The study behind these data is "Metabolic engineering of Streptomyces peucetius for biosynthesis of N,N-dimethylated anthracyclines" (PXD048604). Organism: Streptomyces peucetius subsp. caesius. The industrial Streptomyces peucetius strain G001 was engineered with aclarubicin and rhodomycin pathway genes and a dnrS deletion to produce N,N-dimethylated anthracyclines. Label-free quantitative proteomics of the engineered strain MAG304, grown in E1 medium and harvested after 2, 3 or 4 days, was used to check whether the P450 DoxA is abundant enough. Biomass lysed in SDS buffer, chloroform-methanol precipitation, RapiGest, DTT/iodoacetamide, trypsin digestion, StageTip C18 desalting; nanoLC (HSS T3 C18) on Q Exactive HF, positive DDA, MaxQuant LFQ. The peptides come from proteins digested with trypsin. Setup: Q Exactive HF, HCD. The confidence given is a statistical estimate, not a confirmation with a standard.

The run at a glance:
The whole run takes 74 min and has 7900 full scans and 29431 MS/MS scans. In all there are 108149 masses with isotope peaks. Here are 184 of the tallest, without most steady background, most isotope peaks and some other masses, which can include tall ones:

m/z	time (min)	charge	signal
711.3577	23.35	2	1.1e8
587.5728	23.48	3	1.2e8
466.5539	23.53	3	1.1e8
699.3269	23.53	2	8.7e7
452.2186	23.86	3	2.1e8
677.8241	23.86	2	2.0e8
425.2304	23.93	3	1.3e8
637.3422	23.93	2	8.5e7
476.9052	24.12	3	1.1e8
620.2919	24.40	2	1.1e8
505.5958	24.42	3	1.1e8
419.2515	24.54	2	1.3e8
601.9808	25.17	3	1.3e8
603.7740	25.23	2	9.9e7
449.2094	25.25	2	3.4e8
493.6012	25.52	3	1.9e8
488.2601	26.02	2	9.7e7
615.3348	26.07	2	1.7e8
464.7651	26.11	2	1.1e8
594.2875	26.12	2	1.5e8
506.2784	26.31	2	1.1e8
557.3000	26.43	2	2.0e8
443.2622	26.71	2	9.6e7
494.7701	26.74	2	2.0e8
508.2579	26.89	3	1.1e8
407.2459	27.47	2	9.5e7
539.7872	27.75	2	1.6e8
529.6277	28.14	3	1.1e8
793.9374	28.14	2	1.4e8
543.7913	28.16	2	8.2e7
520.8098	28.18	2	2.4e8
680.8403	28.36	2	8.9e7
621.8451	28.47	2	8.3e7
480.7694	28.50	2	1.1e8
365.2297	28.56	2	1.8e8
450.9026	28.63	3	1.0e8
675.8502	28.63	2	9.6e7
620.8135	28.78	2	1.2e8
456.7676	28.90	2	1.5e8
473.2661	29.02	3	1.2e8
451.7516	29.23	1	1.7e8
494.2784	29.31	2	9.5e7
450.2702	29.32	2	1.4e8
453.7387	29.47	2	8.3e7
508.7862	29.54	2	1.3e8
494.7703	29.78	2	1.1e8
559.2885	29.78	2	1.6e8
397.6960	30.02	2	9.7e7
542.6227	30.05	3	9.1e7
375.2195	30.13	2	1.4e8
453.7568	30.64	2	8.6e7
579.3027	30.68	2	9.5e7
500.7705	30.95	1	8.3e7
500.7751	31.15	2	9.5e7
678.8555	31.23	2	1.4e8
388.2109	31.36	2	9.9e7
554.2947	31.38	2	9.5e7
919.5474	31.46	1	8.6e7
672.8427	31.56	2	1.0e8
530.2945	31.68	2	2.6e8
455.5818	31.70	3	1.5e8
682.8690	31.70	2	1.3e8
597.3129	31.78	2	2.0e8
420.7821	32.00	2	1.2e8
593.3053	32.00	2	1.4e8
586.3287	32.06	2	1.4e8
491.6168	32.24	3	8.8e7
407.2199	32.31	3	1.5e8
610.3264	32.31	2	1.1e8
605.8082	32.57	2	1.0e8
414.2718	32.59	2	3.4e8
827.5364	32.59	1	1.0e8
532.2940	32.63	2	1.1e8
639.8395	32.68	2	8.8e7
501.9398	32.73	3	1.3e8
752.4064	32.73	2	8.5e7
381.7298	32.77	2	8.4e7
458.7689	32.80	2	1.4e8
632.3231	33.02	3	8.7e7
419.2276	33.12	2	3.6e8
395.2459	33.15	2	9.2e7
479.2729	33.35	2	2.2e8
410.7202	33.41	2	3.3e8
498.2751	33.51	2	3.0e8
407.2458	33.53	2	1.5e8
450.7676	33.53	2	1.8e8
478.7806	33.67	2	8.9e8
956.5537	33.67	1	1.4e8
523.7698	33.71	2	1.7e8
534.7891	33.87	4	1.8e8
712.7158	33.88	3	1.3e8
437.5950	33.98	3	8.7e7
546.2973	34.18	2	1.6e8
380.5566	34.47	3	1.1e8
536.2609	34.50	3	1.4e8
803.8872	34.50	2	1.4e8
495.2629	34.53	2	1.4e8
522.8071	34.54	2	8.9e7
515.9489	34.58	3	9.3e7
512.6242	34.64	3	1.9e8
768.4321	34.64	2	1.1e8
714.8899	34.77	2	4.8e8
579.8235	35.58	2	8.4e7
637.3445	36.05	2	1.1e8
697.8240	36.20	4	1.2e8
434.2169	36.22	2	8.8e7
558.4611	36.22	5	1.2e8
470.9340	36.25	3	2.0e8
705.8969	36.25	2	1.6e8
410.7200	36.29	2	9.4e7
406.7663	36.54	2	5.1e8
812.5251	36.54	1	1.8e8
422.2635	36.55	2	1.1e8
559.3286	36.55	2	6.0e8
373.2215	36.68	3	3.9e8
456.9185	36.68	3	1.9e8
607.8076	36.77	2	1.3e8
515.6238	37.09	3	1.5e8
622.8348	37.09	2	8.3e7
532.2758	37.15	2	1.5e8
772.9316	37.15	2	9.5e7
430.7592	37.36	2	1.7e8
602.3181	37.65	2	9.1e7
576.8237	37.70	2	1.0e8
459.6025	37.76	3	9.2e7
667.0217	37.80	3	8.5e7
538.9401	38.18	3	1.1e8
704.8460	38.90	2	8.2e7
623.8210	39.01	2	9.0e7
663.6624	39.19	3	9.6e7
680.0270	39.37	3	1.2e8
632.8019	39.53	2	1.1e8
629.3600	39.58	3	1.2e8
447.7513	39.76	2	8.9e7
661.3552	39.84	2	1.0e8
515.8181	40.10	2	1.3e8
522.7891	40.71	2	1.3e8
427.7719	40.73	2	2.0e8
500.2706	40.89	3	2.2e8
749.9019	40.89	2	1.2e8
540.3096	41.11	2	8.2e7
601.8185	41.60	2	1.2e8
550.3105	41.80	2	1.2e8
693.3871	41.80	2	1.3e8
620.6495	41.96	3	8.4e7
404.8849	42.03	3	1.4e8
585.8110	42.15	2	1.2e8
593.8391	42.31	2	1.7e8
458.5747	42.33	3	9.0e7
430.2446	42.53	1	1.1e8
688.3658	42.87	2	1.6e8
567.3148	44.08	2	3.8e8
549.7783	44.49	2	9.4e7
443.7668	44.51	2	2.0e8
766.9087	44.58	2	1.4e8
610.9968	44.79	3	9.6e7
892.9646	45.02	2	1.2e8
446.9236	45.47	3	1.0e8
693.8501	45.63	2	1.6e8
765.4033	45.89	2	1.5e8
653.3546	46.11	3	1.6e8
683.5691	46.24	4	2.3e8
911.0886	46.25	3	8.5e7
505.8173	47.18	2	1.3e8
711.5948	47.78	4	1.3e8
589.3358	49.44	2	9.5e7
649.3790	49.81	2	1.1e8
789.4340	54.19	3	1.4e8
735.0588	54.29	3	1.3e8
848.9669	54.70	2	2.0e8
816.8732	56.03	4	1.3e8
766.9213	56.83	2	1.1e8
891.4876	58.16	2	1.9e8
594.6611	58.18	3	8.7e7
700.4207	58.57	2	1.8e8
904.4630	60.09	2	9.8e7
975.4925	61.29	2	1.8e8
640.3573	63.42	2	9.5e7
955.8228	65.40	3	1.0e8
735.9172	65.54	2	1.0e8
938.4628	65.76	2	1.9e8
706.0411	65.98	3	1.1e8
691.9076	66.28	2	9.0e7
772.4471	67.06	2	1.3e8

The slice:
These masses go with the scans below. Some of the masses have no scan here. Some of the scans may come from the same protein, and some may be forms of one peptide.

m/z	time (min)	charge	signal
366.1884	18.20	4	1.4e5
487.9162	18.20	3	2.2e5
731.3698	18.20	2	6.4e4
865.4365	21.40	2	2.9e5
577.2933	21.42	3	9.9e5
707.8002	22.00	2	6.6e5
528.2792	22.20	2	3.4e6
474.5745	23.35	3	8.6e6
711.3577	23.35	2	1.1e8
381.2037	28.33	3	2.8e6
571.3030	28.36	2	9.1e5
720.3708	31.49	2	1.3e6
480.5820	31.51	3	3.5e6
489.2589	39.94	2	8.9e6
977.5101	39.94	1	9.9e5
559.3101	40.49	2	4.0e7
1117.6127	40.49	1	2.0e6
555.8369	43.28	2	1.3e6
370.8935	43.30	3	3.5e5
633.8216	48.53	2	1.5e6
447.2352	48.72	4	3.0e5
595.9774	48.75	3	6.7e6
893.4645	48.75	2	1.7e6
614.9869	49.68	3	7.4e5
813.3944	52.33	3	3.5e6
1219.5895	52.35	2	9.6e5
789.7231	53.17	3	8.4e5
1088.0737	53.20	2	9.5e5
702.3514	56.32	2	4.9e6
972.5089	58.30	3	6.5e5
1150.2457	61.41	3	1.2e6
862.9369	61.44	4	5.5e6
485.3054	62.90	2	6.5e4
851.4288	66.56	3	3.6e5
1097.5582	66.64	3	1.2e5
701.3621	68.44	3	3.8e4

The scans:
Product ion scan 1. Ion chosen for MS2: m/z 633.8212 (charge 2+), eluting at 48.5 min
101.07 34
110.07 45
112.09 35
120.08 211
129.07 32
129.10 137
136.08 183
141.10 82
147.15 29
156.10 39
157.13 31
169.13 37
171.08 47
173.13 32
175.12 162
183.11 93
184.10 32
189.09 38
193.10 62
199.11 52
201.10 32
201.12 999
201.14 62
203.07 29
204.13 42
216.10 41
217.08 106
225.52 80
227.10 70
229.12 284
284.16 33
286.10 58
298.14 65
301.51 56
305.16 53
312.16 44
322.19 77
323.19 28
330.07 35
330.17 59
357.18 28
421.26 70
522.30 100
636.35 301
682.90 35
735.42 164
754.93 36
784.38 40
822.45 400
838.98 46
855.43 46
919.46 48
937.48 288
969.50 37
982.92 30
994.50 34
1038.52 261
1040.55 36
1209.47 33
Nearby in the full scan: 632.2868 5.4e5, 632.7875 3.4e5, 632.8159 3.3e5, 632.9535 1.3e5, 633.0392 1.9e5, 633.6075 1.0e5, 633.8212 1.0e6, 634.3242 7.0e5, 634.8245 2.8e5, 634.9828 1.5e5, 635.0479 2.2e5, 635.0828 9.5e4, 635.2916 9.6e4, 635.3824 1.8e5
Best match: DLTDSVNTVFR
Match confidence: 0.99
Ion assignments: {"112.09": "imm R-NH3", "120.08": "imm F", "175.12": "y1", "189.09": "internal TD-CO", "201.12": "a2", "203.07": "internal DS", "216.10": "internal NT", "217.08": "internal TD", "229.12": "b2", "305.16": "y2-NH3", "312.16": "b3-H2O", "322.19": "y2", "330.17": "b3", "421.26": "y3", "522.30": "y4", "636.35": "y5", "735.42": "y6", "822.45": "y7", "919.46": "y8-H2O", "937.48": "y8", "1038.52": "y9"}

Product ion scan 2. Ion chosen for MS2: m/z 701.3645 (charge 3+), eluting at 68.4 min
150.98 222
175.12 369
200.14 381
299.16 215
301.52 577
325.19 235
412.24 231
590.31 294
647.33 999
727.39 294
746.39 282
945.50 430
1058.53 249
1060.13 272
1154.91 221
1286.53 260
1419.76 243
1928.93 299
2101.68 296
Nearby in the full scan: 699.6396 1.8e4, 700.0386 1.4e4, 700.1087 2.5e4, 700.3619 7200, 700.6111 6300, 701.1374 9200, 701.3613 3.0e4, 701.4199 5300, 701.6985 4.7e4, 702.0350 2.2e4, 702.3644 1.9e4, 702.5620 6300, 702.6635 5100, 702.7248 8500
Best match: NLPNLMPFMVGAAVGAVMNR
Match confidence: 0.90
Ion assignments: {"175.12": "y1", "200.14": "a2", "325.19": "b3", "590.31": "y5", "647.33": "y6", "746.39": "y7", "945.50": "y10", "1058.53": "b9"}

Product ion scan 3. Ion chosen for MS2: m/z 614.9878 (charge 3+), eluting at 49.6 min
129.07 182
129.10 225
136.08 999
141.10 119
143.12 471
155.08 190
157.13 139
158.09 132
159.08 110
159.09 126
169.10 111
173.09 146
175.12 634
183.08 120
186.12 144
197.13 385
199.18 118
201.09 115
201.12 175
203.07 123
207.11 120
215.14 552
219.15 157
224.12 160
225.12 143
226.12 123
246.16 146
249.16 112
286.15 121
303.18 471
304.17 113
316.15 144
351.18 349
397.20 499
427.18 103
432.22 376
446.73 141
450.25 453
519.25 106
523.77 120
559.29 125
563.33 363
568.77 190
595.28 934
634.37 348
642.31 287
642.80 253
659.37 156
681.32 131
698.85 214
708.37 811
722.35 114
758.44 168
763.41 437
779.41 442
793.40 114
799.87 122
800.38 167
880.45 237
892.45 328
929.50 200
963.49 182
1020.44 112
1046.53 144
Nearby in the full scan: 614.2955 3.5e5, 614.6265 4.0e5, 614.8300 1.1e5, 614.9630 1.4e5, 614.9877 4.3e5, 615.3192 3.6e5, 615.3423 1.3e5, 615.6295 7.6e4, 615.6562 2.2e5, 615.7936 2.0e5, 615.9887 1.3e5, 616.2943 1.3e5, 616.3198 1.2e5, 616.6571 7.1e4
Best match: (cam)-GVHVLAEEATALYEGAR
Match confidence: 0.30
Competing matches: GVH(cam)VLAEEATALYEGAR, 0.10; another sequence or form, 0.60
Same sequence; the site is what is uncertain.
From: cysteine desulfurase (OGH68_08305, A0ABY6I685), if the peptide is right
Ion assignments (best match): {"129.07": "internal GA", "136.08": "imm Y", "155.08": "internal AT-H2O", "158.09": "y1-NH3", "173.09": "internal AT", "175.12": "y1", "183.08": "internal AE-H2O", "186.12": "a2", "201.09": "internal AE", "246.16": "y2", "286.15": "y3-NH3", "303.18": "y3", "351.18": "b3", "432.22": "y4", "446.73": "b8(2+)", "450.25": "b4", "523.77": "b10-H2O(2+)", "559.29": "b11-H2O(2+)", "563.33": "b5", "595.28": "y5", "634.37": "b6", "708.37": "y6", "763.41": "b7", "779.41": "y7", "880.45": "y8", "892.45": "b8", "963.49": "b9", "1046.53": "b10-H2O"}

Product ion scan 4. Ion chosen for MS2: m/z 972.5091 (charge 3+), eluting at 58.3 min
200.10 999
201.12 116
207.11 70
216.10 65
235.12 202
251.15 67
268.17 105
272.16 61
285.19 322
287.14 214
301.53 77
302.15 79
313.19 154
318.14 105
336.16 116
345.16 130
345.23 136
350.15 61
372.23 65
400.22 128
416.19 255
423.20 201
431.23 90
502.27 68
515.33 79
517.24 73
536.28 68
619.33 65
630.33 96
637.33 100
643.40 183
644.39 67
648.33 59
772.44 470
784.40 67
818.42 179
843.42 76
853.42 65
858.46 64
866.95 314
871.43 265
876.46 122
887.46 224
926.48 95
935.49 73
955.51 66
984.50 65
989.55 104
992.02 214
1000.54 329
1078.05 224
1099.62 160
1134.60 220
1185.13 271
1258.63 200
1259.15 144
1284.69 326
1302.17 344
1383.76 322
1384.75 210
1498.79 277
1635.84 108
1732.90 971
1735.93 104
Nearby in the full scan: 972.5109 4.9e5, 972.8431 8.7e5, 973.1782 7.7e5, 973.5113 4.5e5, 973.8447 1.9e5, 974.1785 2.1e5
Best match: GAAISFTLGDIHPHDVGQVLDEQGIAVR
Match confidence: 0.99
From: cysteine desulfurase (OGH68_08305, A0ABY6I685)
Ion assignments: {"200.10": "b3", "201.12": "internal IS", "235.12": "internal HP", "251.15": "internal IH", "272.16": "internal AIS", "285.19": "a4", "313.19": "b4", "318.14": "internal SFT-H2O", "336.16": "internal SFT", "345.23": "y3", "350.15": "internal PHD", "372.23": "a5", "400.22": "b5", "423.20": "internal GDIH", "515.33": "y5", "630.33": "b7-H2O", "643.40": "y6", "648.33": "b7", "772.44": "y7", "818.42": "y15(2+)", "866.95": "y16(2+)", "887.46": "y8", "926.48": "y17-H2O(2+)", "935.49": "y17(2+)", "992.02": "y18(2+)", "1000.54": "y9", "1078.05": "y20(2+)", "1099.62": "y10", "1134.60": "y21(2+)", "1185.13": "y22(2+)", "1258.63": "y23(2+)", "1284.69": "y12", "1302.17": "y24(2+)", "1383.76": "y13", "1498.79": "y14", "1635.84": "y15", "1732.90": "y16"}

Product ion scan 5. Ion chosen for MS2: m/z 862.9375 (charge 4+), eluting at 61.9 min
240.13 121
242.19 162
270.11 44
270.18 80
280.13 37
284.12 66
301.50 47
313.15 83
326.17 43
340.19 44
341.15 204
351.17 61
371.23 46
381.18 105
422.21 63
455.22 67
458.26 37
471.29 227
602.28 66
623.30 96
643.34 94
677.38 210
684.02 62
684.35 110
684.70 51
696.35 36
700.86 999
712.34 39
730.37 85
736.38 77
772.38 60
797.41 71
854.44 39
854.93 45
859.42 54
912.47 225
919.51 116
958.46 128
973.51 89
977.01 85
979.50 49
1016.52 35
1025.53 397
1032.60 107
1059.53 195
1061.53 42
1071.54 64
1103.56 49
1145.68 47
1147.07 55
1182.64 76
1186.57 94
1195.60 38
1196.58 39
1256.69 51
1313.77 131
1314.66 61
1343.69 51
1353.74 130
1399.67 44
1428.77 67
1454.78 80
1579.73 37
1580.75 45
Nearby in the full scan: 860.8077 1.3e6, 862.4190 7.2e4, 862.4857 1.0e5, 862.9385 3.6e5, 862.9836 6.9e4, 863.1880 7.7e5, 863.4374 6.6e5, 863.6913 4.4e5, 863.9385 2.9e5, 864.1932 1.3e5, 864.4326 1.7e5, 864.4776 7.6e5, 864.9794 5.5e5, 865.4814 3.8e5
Best match: SIEKPEIDFPGGEPPADLEIKDIWEGDGPVAK
Match confidence: 0.90
Ion assignments: {"270.11": "internal DGP", "284.12": "internal GEP", "340.19": "internal PEI", "341.15": "internal PGGE", "371.23": "internal IEK", "381.18": "internal GEPP", "455.22": "internal PEID", "458.26": "b4", "471.29": "y5", "602.28": "internal PEIDF", "623.30": "internal PPADLE", "643.34": "y7", "684.02": "y19(3+)", "684.35": "b6", "772.38": "y8", "797.41": "y23(3+)", "912.47": "b8", "958.46": "y9", "977.01": "y18(2+)", "1016.52": "y19-H2O(2+)", "1025.53": "y19(2+)", "1059.53": "b9", "1071.54": "y10", "1147.07": "y22(2+)", "1186.57": "y11", "1195.60": "y23(2+)", "1196.58": "b11-NH3", "1314.66": "y12", "1399.67": "b13"}

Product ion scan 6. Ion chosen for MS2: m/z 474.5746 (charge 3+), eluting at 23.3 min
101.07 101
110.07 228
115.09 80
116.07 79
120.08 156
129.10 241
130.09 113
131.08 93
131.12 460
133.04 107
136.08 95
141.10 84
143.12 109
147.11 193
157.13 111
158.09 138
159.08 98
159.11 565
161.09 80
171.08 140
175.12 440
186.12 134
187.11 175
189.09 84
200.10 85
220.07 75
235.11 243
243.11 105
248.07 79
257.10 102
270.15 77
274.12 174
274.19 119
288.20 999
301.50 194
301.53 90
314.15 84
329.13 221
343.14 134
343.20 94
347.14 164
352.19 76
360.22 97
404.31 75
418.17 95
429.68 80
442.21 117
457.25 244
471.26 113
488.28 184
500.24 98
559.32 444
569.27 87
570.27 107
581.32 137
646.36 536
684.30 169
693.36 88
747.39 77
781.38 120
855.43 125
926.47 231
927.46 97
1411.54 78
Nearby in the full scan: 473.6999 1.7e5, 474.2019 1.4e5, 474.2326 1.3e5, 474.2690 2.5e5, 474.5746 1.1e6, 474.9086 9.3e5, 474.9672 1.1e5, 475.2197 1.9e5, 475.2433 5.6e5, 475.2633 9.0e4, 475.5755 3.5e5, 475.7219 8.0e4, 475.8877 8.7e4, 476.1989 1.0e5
Best match: LC(cam)SVAGSTSAQNVK
Match confidence: 0.99
Ion assignments: {"101.07": "imm Q", "129.10": "y1-H2O", "130.09": "y1-NH3", "133.04": "imm C(cam)", "147.11": "y1", "274.12": "b2", "314.15": "internal AQN", "329.13": "internal C(cam)SV-H2O", "343.14": "b3-H2O", "343.20": "y3-NH3", "347.14": "internal C(cam)SV", "360.22": "y3", "418.17": "internal C(cam)SVA", "442.21": "b4-H2O", "471.26": "y4-NH3", "488.28": "y4", "559.32": "y5", "570.27": "b6-H2O", "646.36": "y6", "747.39": "y7"}

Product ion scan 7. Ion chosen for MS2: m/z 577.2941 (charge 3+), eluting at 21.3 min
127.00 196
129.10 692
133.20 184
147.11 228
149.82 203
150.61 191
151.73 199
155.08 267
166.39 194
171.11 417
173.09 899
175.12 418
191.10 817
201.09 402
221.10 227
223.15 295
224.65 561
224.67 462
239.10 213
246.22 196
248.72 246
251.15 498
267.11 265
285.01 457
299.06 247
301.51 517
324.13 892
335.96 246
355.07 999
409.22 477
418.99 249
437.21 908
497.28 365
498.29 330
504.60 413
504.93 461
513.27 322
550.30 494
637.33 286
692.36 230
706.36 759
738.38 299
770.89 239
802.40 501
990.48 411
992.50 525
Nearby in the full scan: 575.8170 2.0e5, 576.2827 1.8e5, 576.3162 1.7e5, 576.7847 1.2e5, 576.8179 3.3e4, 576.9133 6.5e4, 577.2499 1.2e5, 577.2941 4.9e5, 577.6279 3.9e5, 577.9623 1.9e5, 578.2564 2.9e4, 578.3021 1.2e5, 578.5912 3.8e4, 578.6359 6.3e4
Best match: IGEHLSTPPRHEGQTA
Match confidence: 0.90
From: Roadblock/LC7 domain-containing protein (OGH68_12045, A0ABY6I7D1)
Ion assignments: {"171.11": "b2", "173.09": "y2-H2O", "191.10": "y2", "324.13": "internal GEH", "409.22": "a4", "437.21": "b4", "550.30": "b5", "637.33": "b6", "706.36": "b13(2+)", "738.38": "b7"}

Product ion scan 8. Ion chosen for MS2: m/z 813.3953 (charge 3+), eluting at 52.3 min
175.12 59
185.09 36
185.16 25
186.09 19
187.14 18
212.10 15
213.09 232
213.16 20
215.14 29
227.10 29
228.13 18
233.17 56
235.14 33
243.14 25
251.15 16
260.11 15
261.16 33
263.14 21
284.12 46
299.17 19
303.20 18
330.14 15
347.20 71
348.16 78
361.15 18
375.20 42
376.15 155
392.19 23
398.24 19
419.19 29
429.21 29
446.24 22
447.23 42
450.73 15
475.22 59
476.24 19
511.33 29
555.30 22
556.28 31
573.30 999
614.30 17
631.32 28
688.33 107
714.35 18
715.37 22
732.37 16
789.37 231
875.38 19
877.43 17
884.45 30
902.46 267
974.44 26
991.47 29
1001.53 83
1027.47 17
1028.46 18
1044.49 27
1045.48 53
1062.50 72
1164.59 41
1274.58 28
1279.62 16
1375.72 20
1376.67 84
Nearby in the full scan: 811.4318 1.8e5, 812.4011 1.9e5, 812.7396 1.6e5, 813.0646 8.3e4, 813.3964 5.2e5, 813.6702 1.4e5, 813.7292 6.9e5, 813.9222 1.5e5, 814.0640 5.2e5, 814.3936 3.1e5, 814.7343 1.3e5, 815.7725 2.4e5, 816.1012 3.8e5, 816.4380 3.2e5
Best match: FLNAGQTC(cam)VAPDYVLTDPETAR
Match confidence: 0.99
Ion assignments: {"175.12": "y1", "185.09": "internal PD-CO", "185.16": "internal VL-CO", "186.09": "internal NA", "187.14": "internal LT-CO", "213.09": "internal PD", "213.16": "internal VL", "215.14": "internal LT", "227.10": "internal PE", "228.13": "internal LN", "233.17": "a2", "235.14": "internal YV-CO", "260.11": "internal C(cam)V", "261.16": "b2", "263.14": "internal YV", "284.12": "internal APD", "299.17": "internal LNA", "347.20": "y3", "361.15": "internal TC(cam)V", "375.20": "b3", "376.15": "internal PDY", "429.21": "b4-NH3", "446.24": "b4", "475.22": "internal PDYV", "556.28": "y5-NH3", "573.30": "y5", "614.30": "b6-NH3", "631.32": "b6", "688.33": "y6", "714.35": "b7-H2O", "732.37": "b7", "789.37": "y7", "884.45": "y8-H2O", "902.46": "y8", "974.44": "b9-NH3", "991.47": "b9", "1001.53": "y9", "1044.49": "b10-H2O", "1045.48": "b10-NH3", "1062.50": "b10", "1164.59": "y10", "1274.58": "b12", "1279.62": "y11", "1376.67": "y12"}

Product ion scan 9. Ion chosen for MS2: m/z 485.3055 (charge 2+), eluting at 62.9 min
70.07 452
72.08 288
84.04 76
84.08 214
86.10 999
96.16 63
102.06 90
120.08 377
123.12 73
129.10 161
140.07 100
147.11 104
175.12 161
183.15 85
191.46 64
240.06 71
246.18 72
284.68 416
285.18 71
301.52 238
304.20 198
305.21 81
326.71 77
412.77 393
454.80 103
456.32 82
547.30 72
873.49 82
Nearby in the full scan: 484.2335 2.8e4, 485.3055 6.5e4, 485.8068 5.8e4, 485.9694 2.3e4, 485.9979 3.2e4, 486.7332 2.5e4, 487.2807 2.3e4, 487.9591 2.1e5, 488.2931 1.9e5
Best match: no reliable match

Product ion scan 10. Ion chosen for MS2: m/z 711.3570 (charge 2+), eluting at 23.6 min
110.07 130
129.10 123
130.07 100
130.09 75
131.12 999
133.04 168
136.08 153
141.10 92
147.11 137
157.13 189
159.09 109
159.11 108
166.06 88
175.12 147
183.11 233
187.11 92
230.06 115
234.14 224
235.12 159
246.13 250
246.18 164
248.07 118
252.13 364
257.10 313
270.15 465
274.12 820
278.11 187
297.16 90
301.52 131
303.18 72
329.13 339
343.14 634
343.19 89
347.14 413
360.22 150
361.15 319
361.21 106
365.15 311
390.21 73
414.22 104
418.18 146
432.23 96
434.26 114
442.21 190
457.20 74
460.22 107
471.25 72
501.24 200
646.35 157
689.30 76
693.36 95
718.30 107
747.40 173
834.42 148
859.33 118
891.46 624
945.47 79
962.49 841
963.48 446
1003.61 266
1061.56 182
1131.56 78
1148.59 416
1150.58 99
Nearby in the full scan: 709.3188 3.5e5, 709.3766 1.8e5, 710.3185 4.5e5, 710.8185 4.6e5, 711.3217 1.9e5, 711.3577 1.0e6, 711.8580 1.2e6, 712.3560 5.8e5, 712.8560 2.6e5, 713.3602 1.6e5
Same neutral mass as scan 6, at another charge and at about the same time. Recurring here: that scan's b2, y1, y3, y6 and y7.
Best match: LC(cam)SVAGSTSAQNVK
Match confidence: 0.99
Ion assignments: {"129.10": "y1-H2O", "130.09": "y1-NH3", "133.04": "imm C(cam)", "147.11": "y1", "159.11": "internal SV-CO", "187.11": "internal SV", "230.06": "internal C(cam)S-H2O", "246.13": "a2", "246.18": "y2", "248.07": "internal C(cam)S", "274.12": "b2", "329.13": "internal C(cam)SV-H2O", "343.14": "b3-H2O", "343.19": "y3-NH3", "347.14": "internal C(cam)SV", "360.22": "y3", "361.15": "b3", "418.18": "internal C(cam)SVA", "432.23": "a4", "442.21": "b4-H2O", "460.22": "b4", "471.25": "y4-NH3", "646.35": "y6", "747.40": "y7", "834.42": "y8", "891.46": "y9", "945.47": "y10-NH3", "962.49": "y10", "1061.56": "y11", "1131.56": "y12-NH3", "1148.59": "y12"}

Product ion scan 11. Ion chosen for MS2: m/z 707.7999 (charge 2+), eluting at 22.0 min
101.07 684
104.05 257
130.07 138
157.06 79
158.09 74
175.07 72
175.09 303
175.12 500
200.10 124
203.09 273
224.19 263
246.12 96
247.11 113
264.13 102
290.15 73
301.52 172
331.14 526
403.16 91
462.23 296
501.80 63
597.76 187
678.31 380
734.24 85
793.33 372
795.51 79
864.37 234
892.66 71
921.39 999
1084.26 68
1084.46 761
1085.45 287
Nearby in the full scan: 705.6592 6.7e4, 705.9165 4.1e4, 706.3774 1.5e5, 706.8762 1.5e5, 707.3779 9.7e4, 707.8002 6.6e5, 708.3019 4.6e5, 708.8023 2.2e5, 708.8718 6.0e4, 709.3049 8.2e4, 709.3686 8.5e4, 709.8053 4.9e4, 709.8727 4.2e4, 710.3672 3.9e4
Best match: MAQYGADTDTADR
Match confidence: 0.99
From: Roadblock/LC7 domain-containing protein (OGH68_12045, A0ABY6I7D1)
Ion assignments: {"101.07": "imm Q", "104.05": "imm M", "158.09": "y1-NH3", "175.09": "a2", "175.12": "y1", "200.10": "internal AQ", "203.09": "b2", "290.15": "y2", "331.14": "b3", "462.23": "y4", "597.76": "y11-H2O(2+)", "678.31": "y6", "793.33": "y7", "864.37": "y8", "921.39": "y9", "1084.46": "y10"}

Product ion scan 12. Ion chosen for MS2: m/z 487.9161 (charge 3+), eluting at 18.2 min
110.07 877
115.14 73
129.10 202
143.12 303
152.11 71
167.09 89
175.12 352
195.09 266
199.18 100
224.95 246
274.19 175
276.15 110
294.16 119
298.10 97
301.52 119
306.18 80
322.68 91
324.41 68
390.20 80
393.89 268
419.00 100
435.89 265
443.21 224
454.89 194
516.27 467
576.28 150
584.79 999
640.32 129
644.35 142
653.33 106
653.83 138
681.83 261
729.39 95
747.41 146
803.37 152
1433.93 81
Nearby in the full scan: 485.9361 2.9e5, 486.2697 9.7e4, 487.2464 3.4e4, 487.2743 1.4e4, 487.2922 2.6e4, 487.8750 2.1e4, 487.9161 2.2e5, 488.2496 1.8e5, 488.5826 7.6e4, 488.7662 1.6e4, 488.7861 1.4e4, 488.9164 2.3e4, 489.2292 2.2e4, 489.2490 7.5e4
Best match: VGHHC(cam)ARPVC(cam)LR
Match confidence: 0.99
From: cysteine desulfurase (OGH68_08305, A0ABY6I685)
Ion assignments: {"110.07": "imm H", "129.10": "a2", "167.09": "internal GH-CO", "175.12": "y1", "195.09": "internal GH", "276.15": "b3-H2O", "294.16": "b3", "298.10": "internal HC(cam)", "322.68": "y5(2+)", "435.89": "y10(3+)", "454.89": "y11(3+)", "516.27": "y8(2+)", "576.28": "y9-NH3(2+)", "584.79": "y9(2+)", "644.35": "y5", "653.33": "y10(2+)", "653.83": "y10(2+) M+1", "681.83": "y11(2+)"}

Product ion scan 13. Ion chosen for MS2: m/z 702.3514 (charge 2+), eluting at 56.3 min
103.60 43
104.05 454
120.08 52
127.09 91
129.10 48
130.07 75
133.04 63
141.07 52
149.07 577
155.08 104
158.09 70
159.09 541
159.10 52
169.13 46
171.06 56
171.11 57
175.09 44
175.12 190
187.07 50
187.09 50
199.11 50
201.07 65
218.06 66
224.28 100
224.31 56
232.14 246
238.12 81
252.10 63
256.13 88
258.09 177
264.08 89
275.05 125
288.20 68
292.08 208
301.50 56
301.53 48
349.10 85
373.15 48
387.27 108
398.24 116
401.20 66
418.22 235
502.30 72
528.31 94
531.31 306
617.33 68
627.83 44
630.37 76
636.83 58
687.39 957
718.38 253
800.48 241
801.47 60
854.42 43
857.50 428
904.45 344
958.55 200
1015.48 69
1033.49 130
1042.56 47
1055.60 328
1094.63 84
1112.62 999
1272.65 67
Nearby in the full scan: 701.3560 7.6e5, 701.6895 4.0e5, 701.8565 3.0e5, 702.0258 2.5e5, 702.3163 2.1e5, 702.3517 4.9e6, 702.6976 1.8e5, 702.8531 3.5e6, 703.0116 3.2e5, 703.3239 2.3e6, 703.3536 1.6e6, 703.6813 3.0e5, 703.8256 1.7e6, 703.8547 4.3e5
Best match: MC(cam)GPTGIGVLWGR
Match confidence: 0.99
From: cysteine desulfurase (OGH68_08305, A0ABY6I685)
Ion assignments: {"104.05": "imm M", "127.09": "internal GP-CO", "133.04": "imm C(cam)", "155.08": "internal GP", "158.09": "y1-NH3", "159.09": "imm W", "171.11": "internal GI", "175.12": "y1", "199.11": "internal PT", "218.06": "internal C(cam)G", "232.14": "y2", "238.12": "internal GPT-H2O", "256.13": "internal GPT", "264.08": "a2", "292.08": "b2", "349.10": "b3", "401.20": "y3-NH3", "418.22": "y3", "528.31": "y10(2+)", "531.31": "y4", "627.83": "y12-H2O(2+)", "630.37": "y5", "636.83": "y12(2+)", "687.39": "y6", "800.48": "y7", "857.50": "y8", "958.55": "y9", "1055.60": "y10", "1094.63": "y11-H2O", "1112.62": "y11", "1272.65": "y12"}
Probably mixed in: ADWEWTDDVLR/2 at m/z 703.32, with b2 187.07, y2 288.20, b3 373.15, y3 387.27, y4 502.30, y7 904.45, y8 1033.49

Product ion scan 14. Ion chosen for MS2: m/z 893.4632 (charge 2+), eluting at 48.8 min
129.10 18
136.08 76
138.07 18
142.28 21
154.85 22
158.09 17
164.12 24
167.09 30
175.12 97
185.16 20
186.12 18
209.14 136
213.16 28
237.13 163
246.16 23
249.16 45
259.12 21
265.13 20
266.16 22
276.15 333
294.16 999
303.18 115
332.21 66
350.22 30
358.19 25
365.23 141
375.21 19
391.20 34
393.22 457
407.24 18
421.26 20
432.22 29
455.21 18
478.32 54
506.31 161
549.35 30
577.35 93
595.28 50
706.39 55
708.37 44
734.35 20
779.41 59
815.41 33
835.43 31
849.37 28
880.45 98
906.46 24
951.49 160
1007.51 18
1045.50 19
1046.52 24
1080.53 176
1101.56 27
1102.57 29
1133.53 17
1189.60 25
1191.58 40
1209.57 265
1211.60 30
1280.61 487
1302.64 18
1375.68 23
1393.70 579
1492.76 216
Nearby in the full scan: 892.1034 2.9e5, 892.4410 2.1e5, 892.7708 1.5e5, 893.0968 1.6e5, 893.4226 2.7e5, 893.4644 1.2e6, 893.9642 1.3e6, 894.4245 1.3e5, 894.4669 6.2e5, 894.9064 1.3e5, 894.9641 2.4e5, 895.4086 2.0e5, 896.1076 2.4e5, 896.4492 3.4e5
Best match: GVHVLAEEATALYEGAR
Match confidence: 0.99
From: cysteine desulfurase (OGH68_08305, A0ABY6I685)
Ion assignments: {"129.10": "a2", "136.08": "imm Y", "158.09": "y1-NH3", "175.12": "y1", "185.16": "internal VL-CO", "209.14": "internal VH-CO", "213.16": "internal VL", "237.13": "internal VH", "246.16": "y2", "266.16": "a3", "276.15": "b3-H2O", "294.16": "b3", "303.18": "y3", "350.22": "internal HVL", "365.23": "a4", "375.21": "b4-H2O", "393.22": "b4", "421.26": "internal HVLA", "432.22": "y4", "506.31": "b5", "549.35": "a6", "577.35": "b6", "595.28": "y5", "706.39": "b7", "708.37": "y6", "779.41": "y7", "815.41": "y15(2+)", "835.43": "b8", "880.45": "y8", "951.49": "y9", "1007.51": "b10", "1080.53": "y10", "1209.57": "y11", "1280.61": "y12", "1375.68": "y13-H2O", "1393.70": "y13", "1492.76": "y14"}

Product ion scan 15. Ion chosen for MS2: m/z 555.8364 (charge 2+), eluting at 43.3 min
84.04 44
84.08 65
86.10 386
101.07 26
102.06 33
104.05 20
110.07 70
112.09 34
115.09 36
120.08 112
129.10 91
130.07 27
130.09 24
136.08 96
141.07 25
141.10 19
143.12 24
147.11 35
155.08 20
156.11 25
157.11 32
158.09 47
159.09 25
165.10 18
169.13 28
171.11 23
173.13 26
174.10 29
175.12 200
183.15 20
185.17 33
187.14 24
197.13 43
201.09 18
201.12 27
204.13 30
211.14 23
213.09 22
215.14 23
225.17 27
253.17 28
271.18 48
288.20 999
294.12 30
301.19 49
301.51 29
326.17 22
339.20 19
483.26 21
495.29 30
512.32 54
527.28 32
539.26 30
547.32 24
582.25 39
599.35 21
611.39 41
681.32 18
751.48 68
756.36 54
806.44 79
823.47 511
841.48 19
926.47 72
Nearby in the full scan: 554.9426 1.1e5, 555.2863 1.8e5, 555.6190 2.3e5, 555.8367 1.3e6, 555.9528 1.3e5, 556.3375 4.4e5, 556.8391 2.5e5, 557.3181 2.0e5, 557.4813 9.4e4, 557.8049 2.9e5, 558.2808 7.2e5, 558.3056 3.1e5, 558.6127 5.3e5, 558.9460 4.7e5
Best match: RLLEVPDLR
Match confidence: 0.99
From: cysteine desulfurase (OGH68_08305, A0ABY6I685)
Ion assignments: {"84.04": "imm E-H2O", "86.10": "imm L/I", "102.06": "imm E", "112.09": "imm R-NH3", "157.11": "y1-H2O", "158.09": "y1-NH3", "169.13": "internal VP-CO", "175.12": "y1", "197.13": "internal VP", "213.09": "internal PD", "253.17": "b2-NH3", "271.18": "y2-NH3", "288.20": "y2", "326.17": "internal EVP", "483.26": "y4-NH3", "495.29": "b4-NH3", "512.32": "b4", "547.32": "parent-NH3(2+)", "599.35": "y5", "611.39": "b5", "806.44": "b7-NH3", "823.47": "b7", "841.48": "y7"}

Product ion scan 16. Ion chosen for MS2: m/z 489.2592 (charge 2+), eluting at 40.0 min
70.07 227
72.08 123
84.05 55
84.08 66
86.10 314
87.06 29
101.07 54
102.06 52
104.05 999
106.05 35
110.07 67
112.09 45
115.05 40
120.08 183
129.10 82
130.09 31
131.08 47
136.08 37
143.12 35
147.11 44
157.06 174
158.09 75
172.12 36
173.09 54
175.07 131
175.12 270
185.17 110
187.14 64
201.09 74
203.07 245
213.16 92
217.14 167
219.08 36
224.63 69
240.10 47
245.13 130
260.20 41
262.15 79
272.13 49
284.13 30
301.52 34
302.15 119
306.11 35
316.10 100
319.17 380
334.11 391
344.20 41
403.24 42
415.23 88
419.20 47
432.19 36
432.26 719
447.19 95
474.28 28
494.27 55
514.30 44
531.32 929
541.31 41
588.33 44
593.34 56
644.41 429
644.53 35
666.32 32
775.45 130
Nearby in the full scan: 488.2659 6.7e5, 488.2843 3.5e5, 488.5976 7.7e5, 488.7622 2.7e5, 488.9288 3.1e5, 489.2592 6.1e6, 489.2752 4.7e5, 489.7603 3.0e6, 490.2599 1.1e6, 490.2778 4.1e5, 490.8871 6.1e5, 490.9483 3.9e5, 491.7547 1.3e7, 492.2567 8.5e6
Best match: SDMLVLGSR
Match confidence: 0.99
Ion assignments: {"72.08": "imm V", "86.10": "imm L/I", "104.05": "imm M", "112.09": "imm R-NH3", "158.09": "y1-NH3", "175.07": "a2", "175.12": "y1", "185.17": "internal LV-CO", "203.07": "b2", "213.16": "internal LV", "217.14": "internal ML-CO", "245.13": "internal ML", "262.15": "y2", "302.15": "y3-NH3", "306.11": "a3", "316.10": "b3-H2O", "319.17": "y3", "334.11": "b3", "344.20": "internal MLV", "415.23": "y4-NH3", "419.20": "a4", "432.26": "y4", "447.19": "b4", "514.30": "y5-NH3", "531.32": "y5", "644.41": "y6", "775.45": "y7"}

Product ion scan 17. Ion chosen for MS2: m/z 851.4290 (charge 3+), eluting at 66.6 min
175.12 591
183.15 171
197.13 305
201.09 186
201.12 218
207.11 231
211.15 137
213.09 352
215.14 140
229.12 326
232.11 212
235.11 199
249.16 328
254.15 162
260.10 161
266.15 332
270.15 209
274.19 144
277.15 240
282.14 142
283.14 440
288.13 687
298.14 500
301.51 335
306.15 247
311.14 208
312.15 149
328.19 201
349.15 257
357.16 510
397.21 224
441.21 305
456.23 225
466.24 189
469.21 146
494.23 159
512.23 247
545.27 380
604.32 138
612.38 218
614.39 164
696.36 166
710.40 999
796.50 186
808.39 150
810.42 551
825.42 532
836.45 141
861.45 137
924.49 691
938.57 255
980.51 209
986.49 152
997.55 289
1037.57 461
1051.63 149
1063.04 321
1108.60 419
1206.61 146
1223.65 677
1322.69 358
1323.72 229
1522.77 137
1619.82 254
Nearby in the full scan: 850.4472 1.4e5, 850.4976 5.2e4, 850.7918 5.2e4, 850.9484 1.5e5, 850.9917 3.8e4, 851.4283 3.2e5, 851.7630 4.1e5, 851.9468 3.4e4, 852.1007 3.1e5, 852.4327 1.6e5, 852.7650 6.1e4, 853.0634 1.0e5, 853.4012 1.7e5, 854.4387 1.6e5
Best match: ASFYLYSTPAEVDALVDGLEHVR
Match confidence: 0.99
From: cysteine desulfurase (OGH68_08305, A0ABY6I685)
Ion assignments: {"175.12": "y1", "270.15": "internal TPA", "274.19": "y2", "288.13": "b3-H2O", "298.14": "internal PAE", "306.15": "b3", "328.19": "internal LVD", "397.21": "internal PAEV", "441.21": "a4", "469.21": "b4", "512.23": "internal PAEVD", "710.40": "y6", "808.39": "y7-NH3", "810.42": "y15(2+)", "825.42": "y7", "924.49": "y8", "1037.57": "y9", "1108.60": "y10", "1206.61": "y11-NH3", "1223.65": "y11", "1322.69": "y12", "1522.77": "y14", "1619.82": "y15"}

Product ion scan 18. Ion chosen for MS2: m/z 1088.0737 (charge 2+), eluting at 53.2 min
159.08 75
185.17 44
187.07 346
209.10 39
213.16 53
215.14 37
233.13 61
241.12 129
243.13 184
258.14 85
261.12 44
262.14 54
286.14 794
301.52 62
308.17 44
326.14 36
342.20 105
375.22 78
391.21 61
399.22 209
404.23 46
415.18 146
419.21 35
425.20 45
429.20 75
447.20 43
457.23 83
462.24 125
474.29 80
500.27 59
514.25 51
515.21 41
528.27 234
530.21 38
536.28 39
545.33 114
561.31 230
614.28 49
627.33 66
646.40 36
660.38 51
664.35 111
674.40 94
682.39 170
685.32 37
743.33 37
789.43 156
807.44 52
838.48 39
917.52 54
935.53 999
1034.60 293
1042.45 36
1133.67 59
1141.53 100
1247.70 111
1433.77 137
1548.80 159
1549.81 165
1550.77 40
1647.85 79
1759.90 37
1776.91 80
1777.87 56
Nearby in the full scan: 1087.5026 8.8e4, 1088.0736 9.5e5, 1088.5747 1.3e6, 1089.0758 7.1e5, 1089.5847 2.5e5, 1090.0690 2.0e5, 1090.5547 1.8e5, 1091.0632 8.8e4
Best match: DAVVEVDGENVVPAVHAVLDK
Match confidence: 0.90
Ion assignments: {"159.08": "a2", "187.07": "b2", "258.14": "a3", "262.14": "y2", "286.14": "b3", "308.17": "internal AVH", "375.22": "y3", "399.22": "internal AVVE", "474.29": "y4", "514.25": "b5", "545.33": "y5", "682.39": "y6"}

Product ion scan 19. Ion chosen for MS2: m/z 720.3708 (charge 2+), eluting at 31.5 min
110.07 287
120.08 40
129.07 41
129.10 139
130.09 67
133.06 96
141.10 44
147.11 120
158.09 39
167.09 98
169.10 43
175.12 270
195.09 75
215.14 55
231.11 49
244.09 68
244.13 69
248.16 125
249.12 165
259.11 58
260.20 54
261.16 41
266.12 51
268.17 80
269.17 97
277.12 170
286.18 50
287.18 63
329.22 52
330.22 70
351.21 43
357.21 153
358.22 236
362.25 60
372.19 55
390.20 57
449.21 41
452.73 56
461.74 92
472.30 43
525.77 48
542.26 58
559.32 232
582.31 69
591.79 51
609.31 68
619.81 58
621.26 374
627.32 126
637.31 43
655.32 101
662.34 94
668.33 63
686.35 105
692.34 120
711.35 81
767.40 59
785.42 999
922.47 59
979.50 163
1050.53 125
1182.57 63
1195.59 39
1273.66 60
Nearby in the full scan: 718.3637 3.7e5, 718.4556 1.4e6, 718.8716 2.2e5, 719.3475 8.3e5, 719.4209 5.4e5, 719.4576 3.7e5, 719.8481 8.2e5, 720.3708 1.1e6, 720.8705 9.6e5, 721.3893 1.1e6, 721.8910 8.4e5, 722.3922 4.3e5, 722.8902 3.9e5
Best match: EFLAGHPEPTSVR
Match confidence: 0.99
Ion assignments: {"110.07": "imm H", "120.08": "imm F", "129.07": "internal AG", "158.09": "y1-NH3", "167.09": "internal GH-CO", "175.12": "y1", "195.09": "internal GH", "249.12": "a2", "259.11": "b2-H2O", "261.16": "internal FL", "266.12": "internal AGH", "277.12": "b2", "372.19": "b3-H2O", "390.20": "b3", "452.73": "y8-H2O(2+)", "461.74": "y8(2+)", "525.77": "y10(2+)", "559.32": "y5", "582.31": "y11(2+)", "627.32": "a6", "637.31": "b6-H2O", "655.32": "b6", "785.42": "y7", "922.47": "y8", "979.50": "y9", "1050.53": "y10"}

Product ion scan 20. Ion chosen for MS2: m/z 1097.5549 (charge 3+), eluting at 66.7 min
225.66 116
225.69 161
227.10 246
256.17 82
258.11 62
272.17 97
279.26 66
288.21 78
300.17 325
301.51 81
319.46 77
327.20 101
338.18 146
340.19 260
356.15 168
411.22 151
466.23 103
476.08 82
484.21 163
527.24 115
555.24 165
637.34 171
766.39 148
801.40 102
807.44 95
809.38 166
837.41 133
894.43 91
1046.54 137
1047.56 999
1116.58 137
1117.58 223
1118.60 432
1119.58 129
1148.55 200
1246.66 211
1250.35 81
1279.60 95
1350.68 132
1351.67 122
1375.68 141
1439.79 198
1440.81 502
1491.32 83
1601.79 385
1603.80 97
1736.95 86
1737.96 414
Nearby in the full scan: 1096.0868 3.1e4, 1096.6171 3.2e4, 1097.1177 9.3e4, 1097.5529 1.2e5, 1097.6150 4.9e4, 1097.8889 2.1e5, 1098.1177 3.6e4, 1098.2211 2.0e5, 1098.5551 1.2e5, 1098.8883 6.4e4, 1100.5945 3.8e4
Best match: LWIEPPAAEGTGGAPLEPEEQAPLAEWLYR
Match confidence: 0.90
Ion assignments: {"227.10": "internal EP", "258.11": "internal EQ", "272.17": "a2", "300.17": "b2", "338.18": "y2", "340.19": "internal IEP", "356.15": "internal EPE", "411.22": "internal APLE", "466.23": "internal PPAAE", "527.24": "internal PAAEGT", "555.24": "internal PEEQA", "637.34": "y4", "766.39": "y5", "801.40": "y13(2+)", "807.44": "b7", "837.41": "y6", "1046.54": "b10-H2O", "1047.56": "y8", "1118.60": "y9", "1246.66": "y10", "1350.68": "b14", "1375.68": "y11", "1601.79": "y13"}

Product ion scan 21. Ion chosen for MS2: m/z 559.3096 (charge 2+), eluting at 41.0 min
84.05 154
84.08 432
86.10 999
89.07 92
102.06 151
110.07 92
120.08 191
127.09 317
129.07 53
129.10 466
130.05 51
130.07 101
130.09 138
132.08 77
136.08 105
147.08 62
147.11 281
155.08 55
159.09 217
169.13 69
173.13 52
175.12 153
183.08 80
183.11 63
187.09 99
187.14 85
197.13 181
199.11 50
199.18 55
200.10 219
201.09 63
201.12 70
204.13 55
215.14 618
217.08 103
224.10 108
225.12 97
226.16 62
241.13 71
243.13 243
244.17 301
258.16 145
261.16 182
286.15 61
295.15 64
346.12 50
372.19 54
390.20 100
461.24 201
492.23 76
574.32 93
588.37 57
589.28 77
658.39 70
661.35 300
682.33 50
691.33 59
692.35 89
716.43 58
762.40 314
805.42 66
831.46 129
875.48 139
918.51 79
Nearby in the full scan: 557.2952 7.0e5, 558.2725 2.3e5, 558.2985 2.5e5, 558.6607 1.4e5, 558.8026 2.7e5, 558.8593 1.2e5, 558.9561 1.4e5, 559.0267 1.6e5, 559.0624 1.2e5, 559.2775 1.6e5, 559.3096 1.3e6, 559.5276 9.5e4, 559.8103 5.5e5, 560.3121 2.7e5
Best match: ELLTSIAEGGK
Match confidence: 0.99
Ion assignments: {"84.05": "imm E-H2O", "84.08": "imm K-NH3", "86.10": "imm L/I", "102.06": "a1", "129.10": "y1-H2O", "130.09": "y1-NH3", "147.11": "y1", "173.13": "internal SI-CO", "183.08": "internal AE-H2O", "183.11": "internal SI-H2O", "201.09": "internal AE", "201.12": "internal SI", "204.13": "y2", "215.14": "a2", "225.12": "b2-H2O", "243.13": "b2", "261.16": "y3", "372.19": "y4-H2O", "390.20": "y4", "461.24": "y5", "574.32": "y6", "661.35": "y7", "762.40": "y8", "875.48": "y9"}

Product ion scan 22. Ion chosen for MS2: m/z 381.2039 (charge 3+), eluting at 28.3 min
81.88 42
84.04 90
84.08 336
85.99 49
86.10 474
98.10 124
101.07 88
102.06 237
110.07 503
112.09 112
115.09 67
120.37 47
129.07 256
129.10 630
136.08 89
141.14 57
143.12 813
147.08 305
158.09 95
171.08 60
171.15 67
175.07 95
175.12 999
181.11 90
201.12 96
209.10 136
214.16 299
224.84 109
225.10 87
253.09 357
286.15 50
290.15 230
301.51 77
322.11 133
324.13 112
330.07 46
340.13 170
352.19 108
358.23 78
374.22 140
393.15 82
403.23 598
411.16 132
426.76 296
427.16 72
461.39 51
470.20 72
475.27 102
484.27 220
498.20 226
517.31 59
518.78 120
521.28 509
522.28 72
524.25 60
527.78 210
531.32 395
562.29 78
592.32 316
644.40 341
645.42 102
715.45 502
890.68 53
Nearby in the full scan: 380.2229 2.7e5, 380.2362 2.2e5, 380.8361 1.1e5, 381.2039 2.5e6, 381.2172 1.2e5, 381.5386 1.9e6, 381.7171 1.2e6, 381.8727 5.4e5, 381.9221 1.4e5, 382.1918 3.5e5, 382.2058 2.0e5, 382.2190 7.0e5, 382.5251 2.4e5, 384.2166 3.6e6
Best match: SSDHALKLDR
Match confidence: 0.99
Ion assignments: {"84.08": "imm K-NH3", "86.10": "imm L/I", "110.07": "imm H", "112.09": "imm R-NH3", "147.08": "a2", "158.09": "y1-NH3", "175.07": "b2", "175.12": "y1", "181.11": "internal HA-CO", "209.10": "internal HA", "225.10": "internal DH-CO", "253.09": "internal DH", "290.15": "y2", "322.11": "internal SDH-H2O", "324.13": "internal DHA", "340.13": "internal SDH", "352.19": "y9(3+)", "358.23": "y6(2+)", "403.23": "y3", "411.16": "internal SDHA", "426.76": "y7(2+)", "427.16": "b4", "470.20": "a5", "475.27": "y8-H2O(2+)", "484.27": "y8(2+)", "498.20": "b5", "518.78": "y9-H2O(2+)", "527.78": "y9(2+)", "531.32": "y4", "644.40": "y5", "715.45": "y6"}

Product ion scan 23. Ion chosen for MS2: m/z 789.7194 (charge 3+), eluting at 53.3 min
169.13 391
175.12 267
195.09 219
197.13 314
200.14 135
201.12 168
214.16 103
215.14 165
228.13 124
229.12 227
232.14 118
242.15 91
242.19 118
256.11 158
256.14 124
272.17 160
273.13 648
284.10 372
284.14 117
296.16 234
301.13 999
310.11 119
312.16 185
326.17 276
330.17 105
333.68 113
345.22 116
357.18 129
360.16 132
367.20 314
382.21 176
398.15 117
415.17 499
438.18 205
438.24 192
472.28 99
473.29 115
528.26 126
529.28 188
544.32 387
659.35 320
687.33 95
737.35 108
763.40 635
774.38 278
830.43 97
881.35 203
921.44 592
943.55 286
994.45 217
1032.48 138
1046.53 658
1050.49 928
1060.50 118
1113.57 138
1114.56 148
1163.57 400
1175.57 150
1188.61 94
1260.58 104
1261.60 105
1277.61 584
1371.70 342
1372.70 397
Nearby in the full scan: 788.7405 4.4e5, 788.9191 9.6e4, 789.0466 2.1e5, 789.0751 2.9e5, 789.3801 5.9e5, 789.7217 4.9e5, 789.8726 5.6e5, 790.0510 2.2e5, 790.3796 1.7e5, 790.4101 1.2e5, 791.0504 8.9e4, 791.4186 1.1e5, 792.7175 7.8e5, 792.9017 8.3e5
Best match: C(cam)GALGC(cam)LEAYAGAEALLERWR picked at isotope +1
Match confidence: 0.15
Competing matches: NASESLNLVANM(ox)LGWADEPYR picked at isotope +1, 0.15; another sequence or form, 0.70
Another sequence also explains some of the peaks.
Ion assignments (best match): {"175.12": "y1", "472.28": "y7(2+)", "943.55": "y7"}

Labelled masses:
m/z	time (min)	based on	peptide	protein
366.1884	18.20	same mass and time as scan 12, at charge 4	VGHHC(cam)ARPVC(cam)LR	cysteine desulfurase (A0ABY6I685)
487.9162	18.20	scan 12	VGHHC(cam)ARPVC(cam)LR	cysteine desulfurase (A0ABY6I685)
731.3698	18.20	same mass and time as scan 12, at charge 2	VGHHC(cam)ARPVC(cam)LR	cysteine desulfurase (A0ABY6I685)
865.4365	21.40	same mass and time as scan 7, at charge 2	IGEHLSTPPRHEGQTA	Roadblock/LC7 domain-containing protein (A0ABY6I7D1)
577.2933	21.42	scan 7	IGEHLSTPPRHEGQTA	Roadblock/LC7 domain-containing protein (A0ABY6I7D1)
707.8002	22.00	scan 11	MAQYGADTDTADR	Roadblock/LC7 domain-containing protein (A0ABY6I7D1)
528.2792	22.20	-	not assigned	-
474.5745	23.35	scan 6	LC(cam)SVAGSTSAQNVK	-
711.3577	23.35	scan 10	LC(cam)SVAGSTSAQNVK	-
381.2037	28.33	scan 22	SSDHALKLDR	-
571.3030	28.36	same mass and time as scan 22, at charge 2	SSDHALKLDR	-
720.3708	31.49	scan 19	EFLAGHPEPTSVR	-
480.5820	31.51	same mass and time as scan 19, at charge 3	EFLAGHPEPTSVR	-
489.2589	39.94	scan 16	SDMLVLGSR	-
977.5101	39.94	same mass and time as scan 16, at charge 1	SDMLVLGSR	-
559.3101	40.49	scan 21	ELLTSIAEGGK	-
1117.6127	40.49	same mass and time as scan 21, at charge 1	ELLTSIAEGGK	-
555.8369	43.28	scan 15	RLLEVPDLR	cysteine desulfurase (A0ABY6I685)
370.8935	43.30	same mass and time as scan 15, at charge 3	RLLEVPDLR	cysteine desulfurase (A0ABY6I685)
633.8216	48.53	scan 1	DLTDSVNTVFR	-
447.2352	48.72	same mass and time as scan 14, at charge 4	GVHVLAEEATALYEGAR	cysteine desulfurase (A0ABY6I685)
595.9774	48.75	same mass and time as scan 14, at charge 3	GVHVLAEEATALYEGAR	cysteine desulfurase (A0ABY6I685)
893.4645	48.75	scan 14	GVHVLAEEATALYEGAR	cysteine desulfurase (A0ABY6I685)
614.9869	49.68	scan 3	(cam)-GVHVLAEEATALYEGAR (only a guess)	cysteine desulfurase (A0ABY6I685), if the peptide is right
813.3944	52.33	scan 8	FLNAGQTC(cam)VAPDYVLTDPETAR	-
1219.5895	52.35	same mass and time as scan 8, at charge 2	FLNAGQTC(cam)VAPDYVLTDPETAR	-
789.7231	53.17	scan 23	C(cam)GALGC(cam)LEAYAGAEALLERWR picked at isotope +1 (only a guess)	-
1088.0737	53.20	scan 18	DAVVEVDGENVVPAVHAVLDK	-
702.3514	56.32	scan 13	MC(cam)GPTGIGVLWGR	cysteine desulfurase (A0ABY6I685)
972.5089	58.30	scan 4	GAAISFTLGDIHPHDVGQVLDEQGIAVR	cysteine desulfurase (A0ABY6I685)
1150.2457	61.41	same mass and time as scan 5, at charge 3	SIEKPEIDFPGGEPPADLEIKDIWEGDGPVAK	-
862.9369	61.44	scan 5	SIEKPEIDFPGGEPPADLEIKDIWEGDGPVAK	-
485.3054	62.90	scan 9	not assigned	-
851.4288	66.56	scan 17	ASFYLYSTPAEVDALVDGLEHVR	cysteine desulfurase (A0ABY6I685)
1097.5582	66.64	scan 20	LWIEPPAAEGTGGAPLEPEEQAPLAEWLYR	-
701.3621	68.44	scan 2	NLPNLMPFMVGAAVGAVMNR	-

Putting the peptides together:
- Scans 4, 12, 13, 14, 15 and 17: 6 peptides of cysteine desulfurase (OGH68_08305, A0ABY6I685). These scans cover residues 63-79, 237-249, 325-333, 344-383 and 392-414 of its 418 residues. Scan 3 may belong here too.
- Scans 7 and 11: 2 peptides of Roadblock/LC7 domain-containing protein (OGH68_12045, A0ABY6I7D1). These scans cover residues 38-50 and 123-138 of its 138 residues.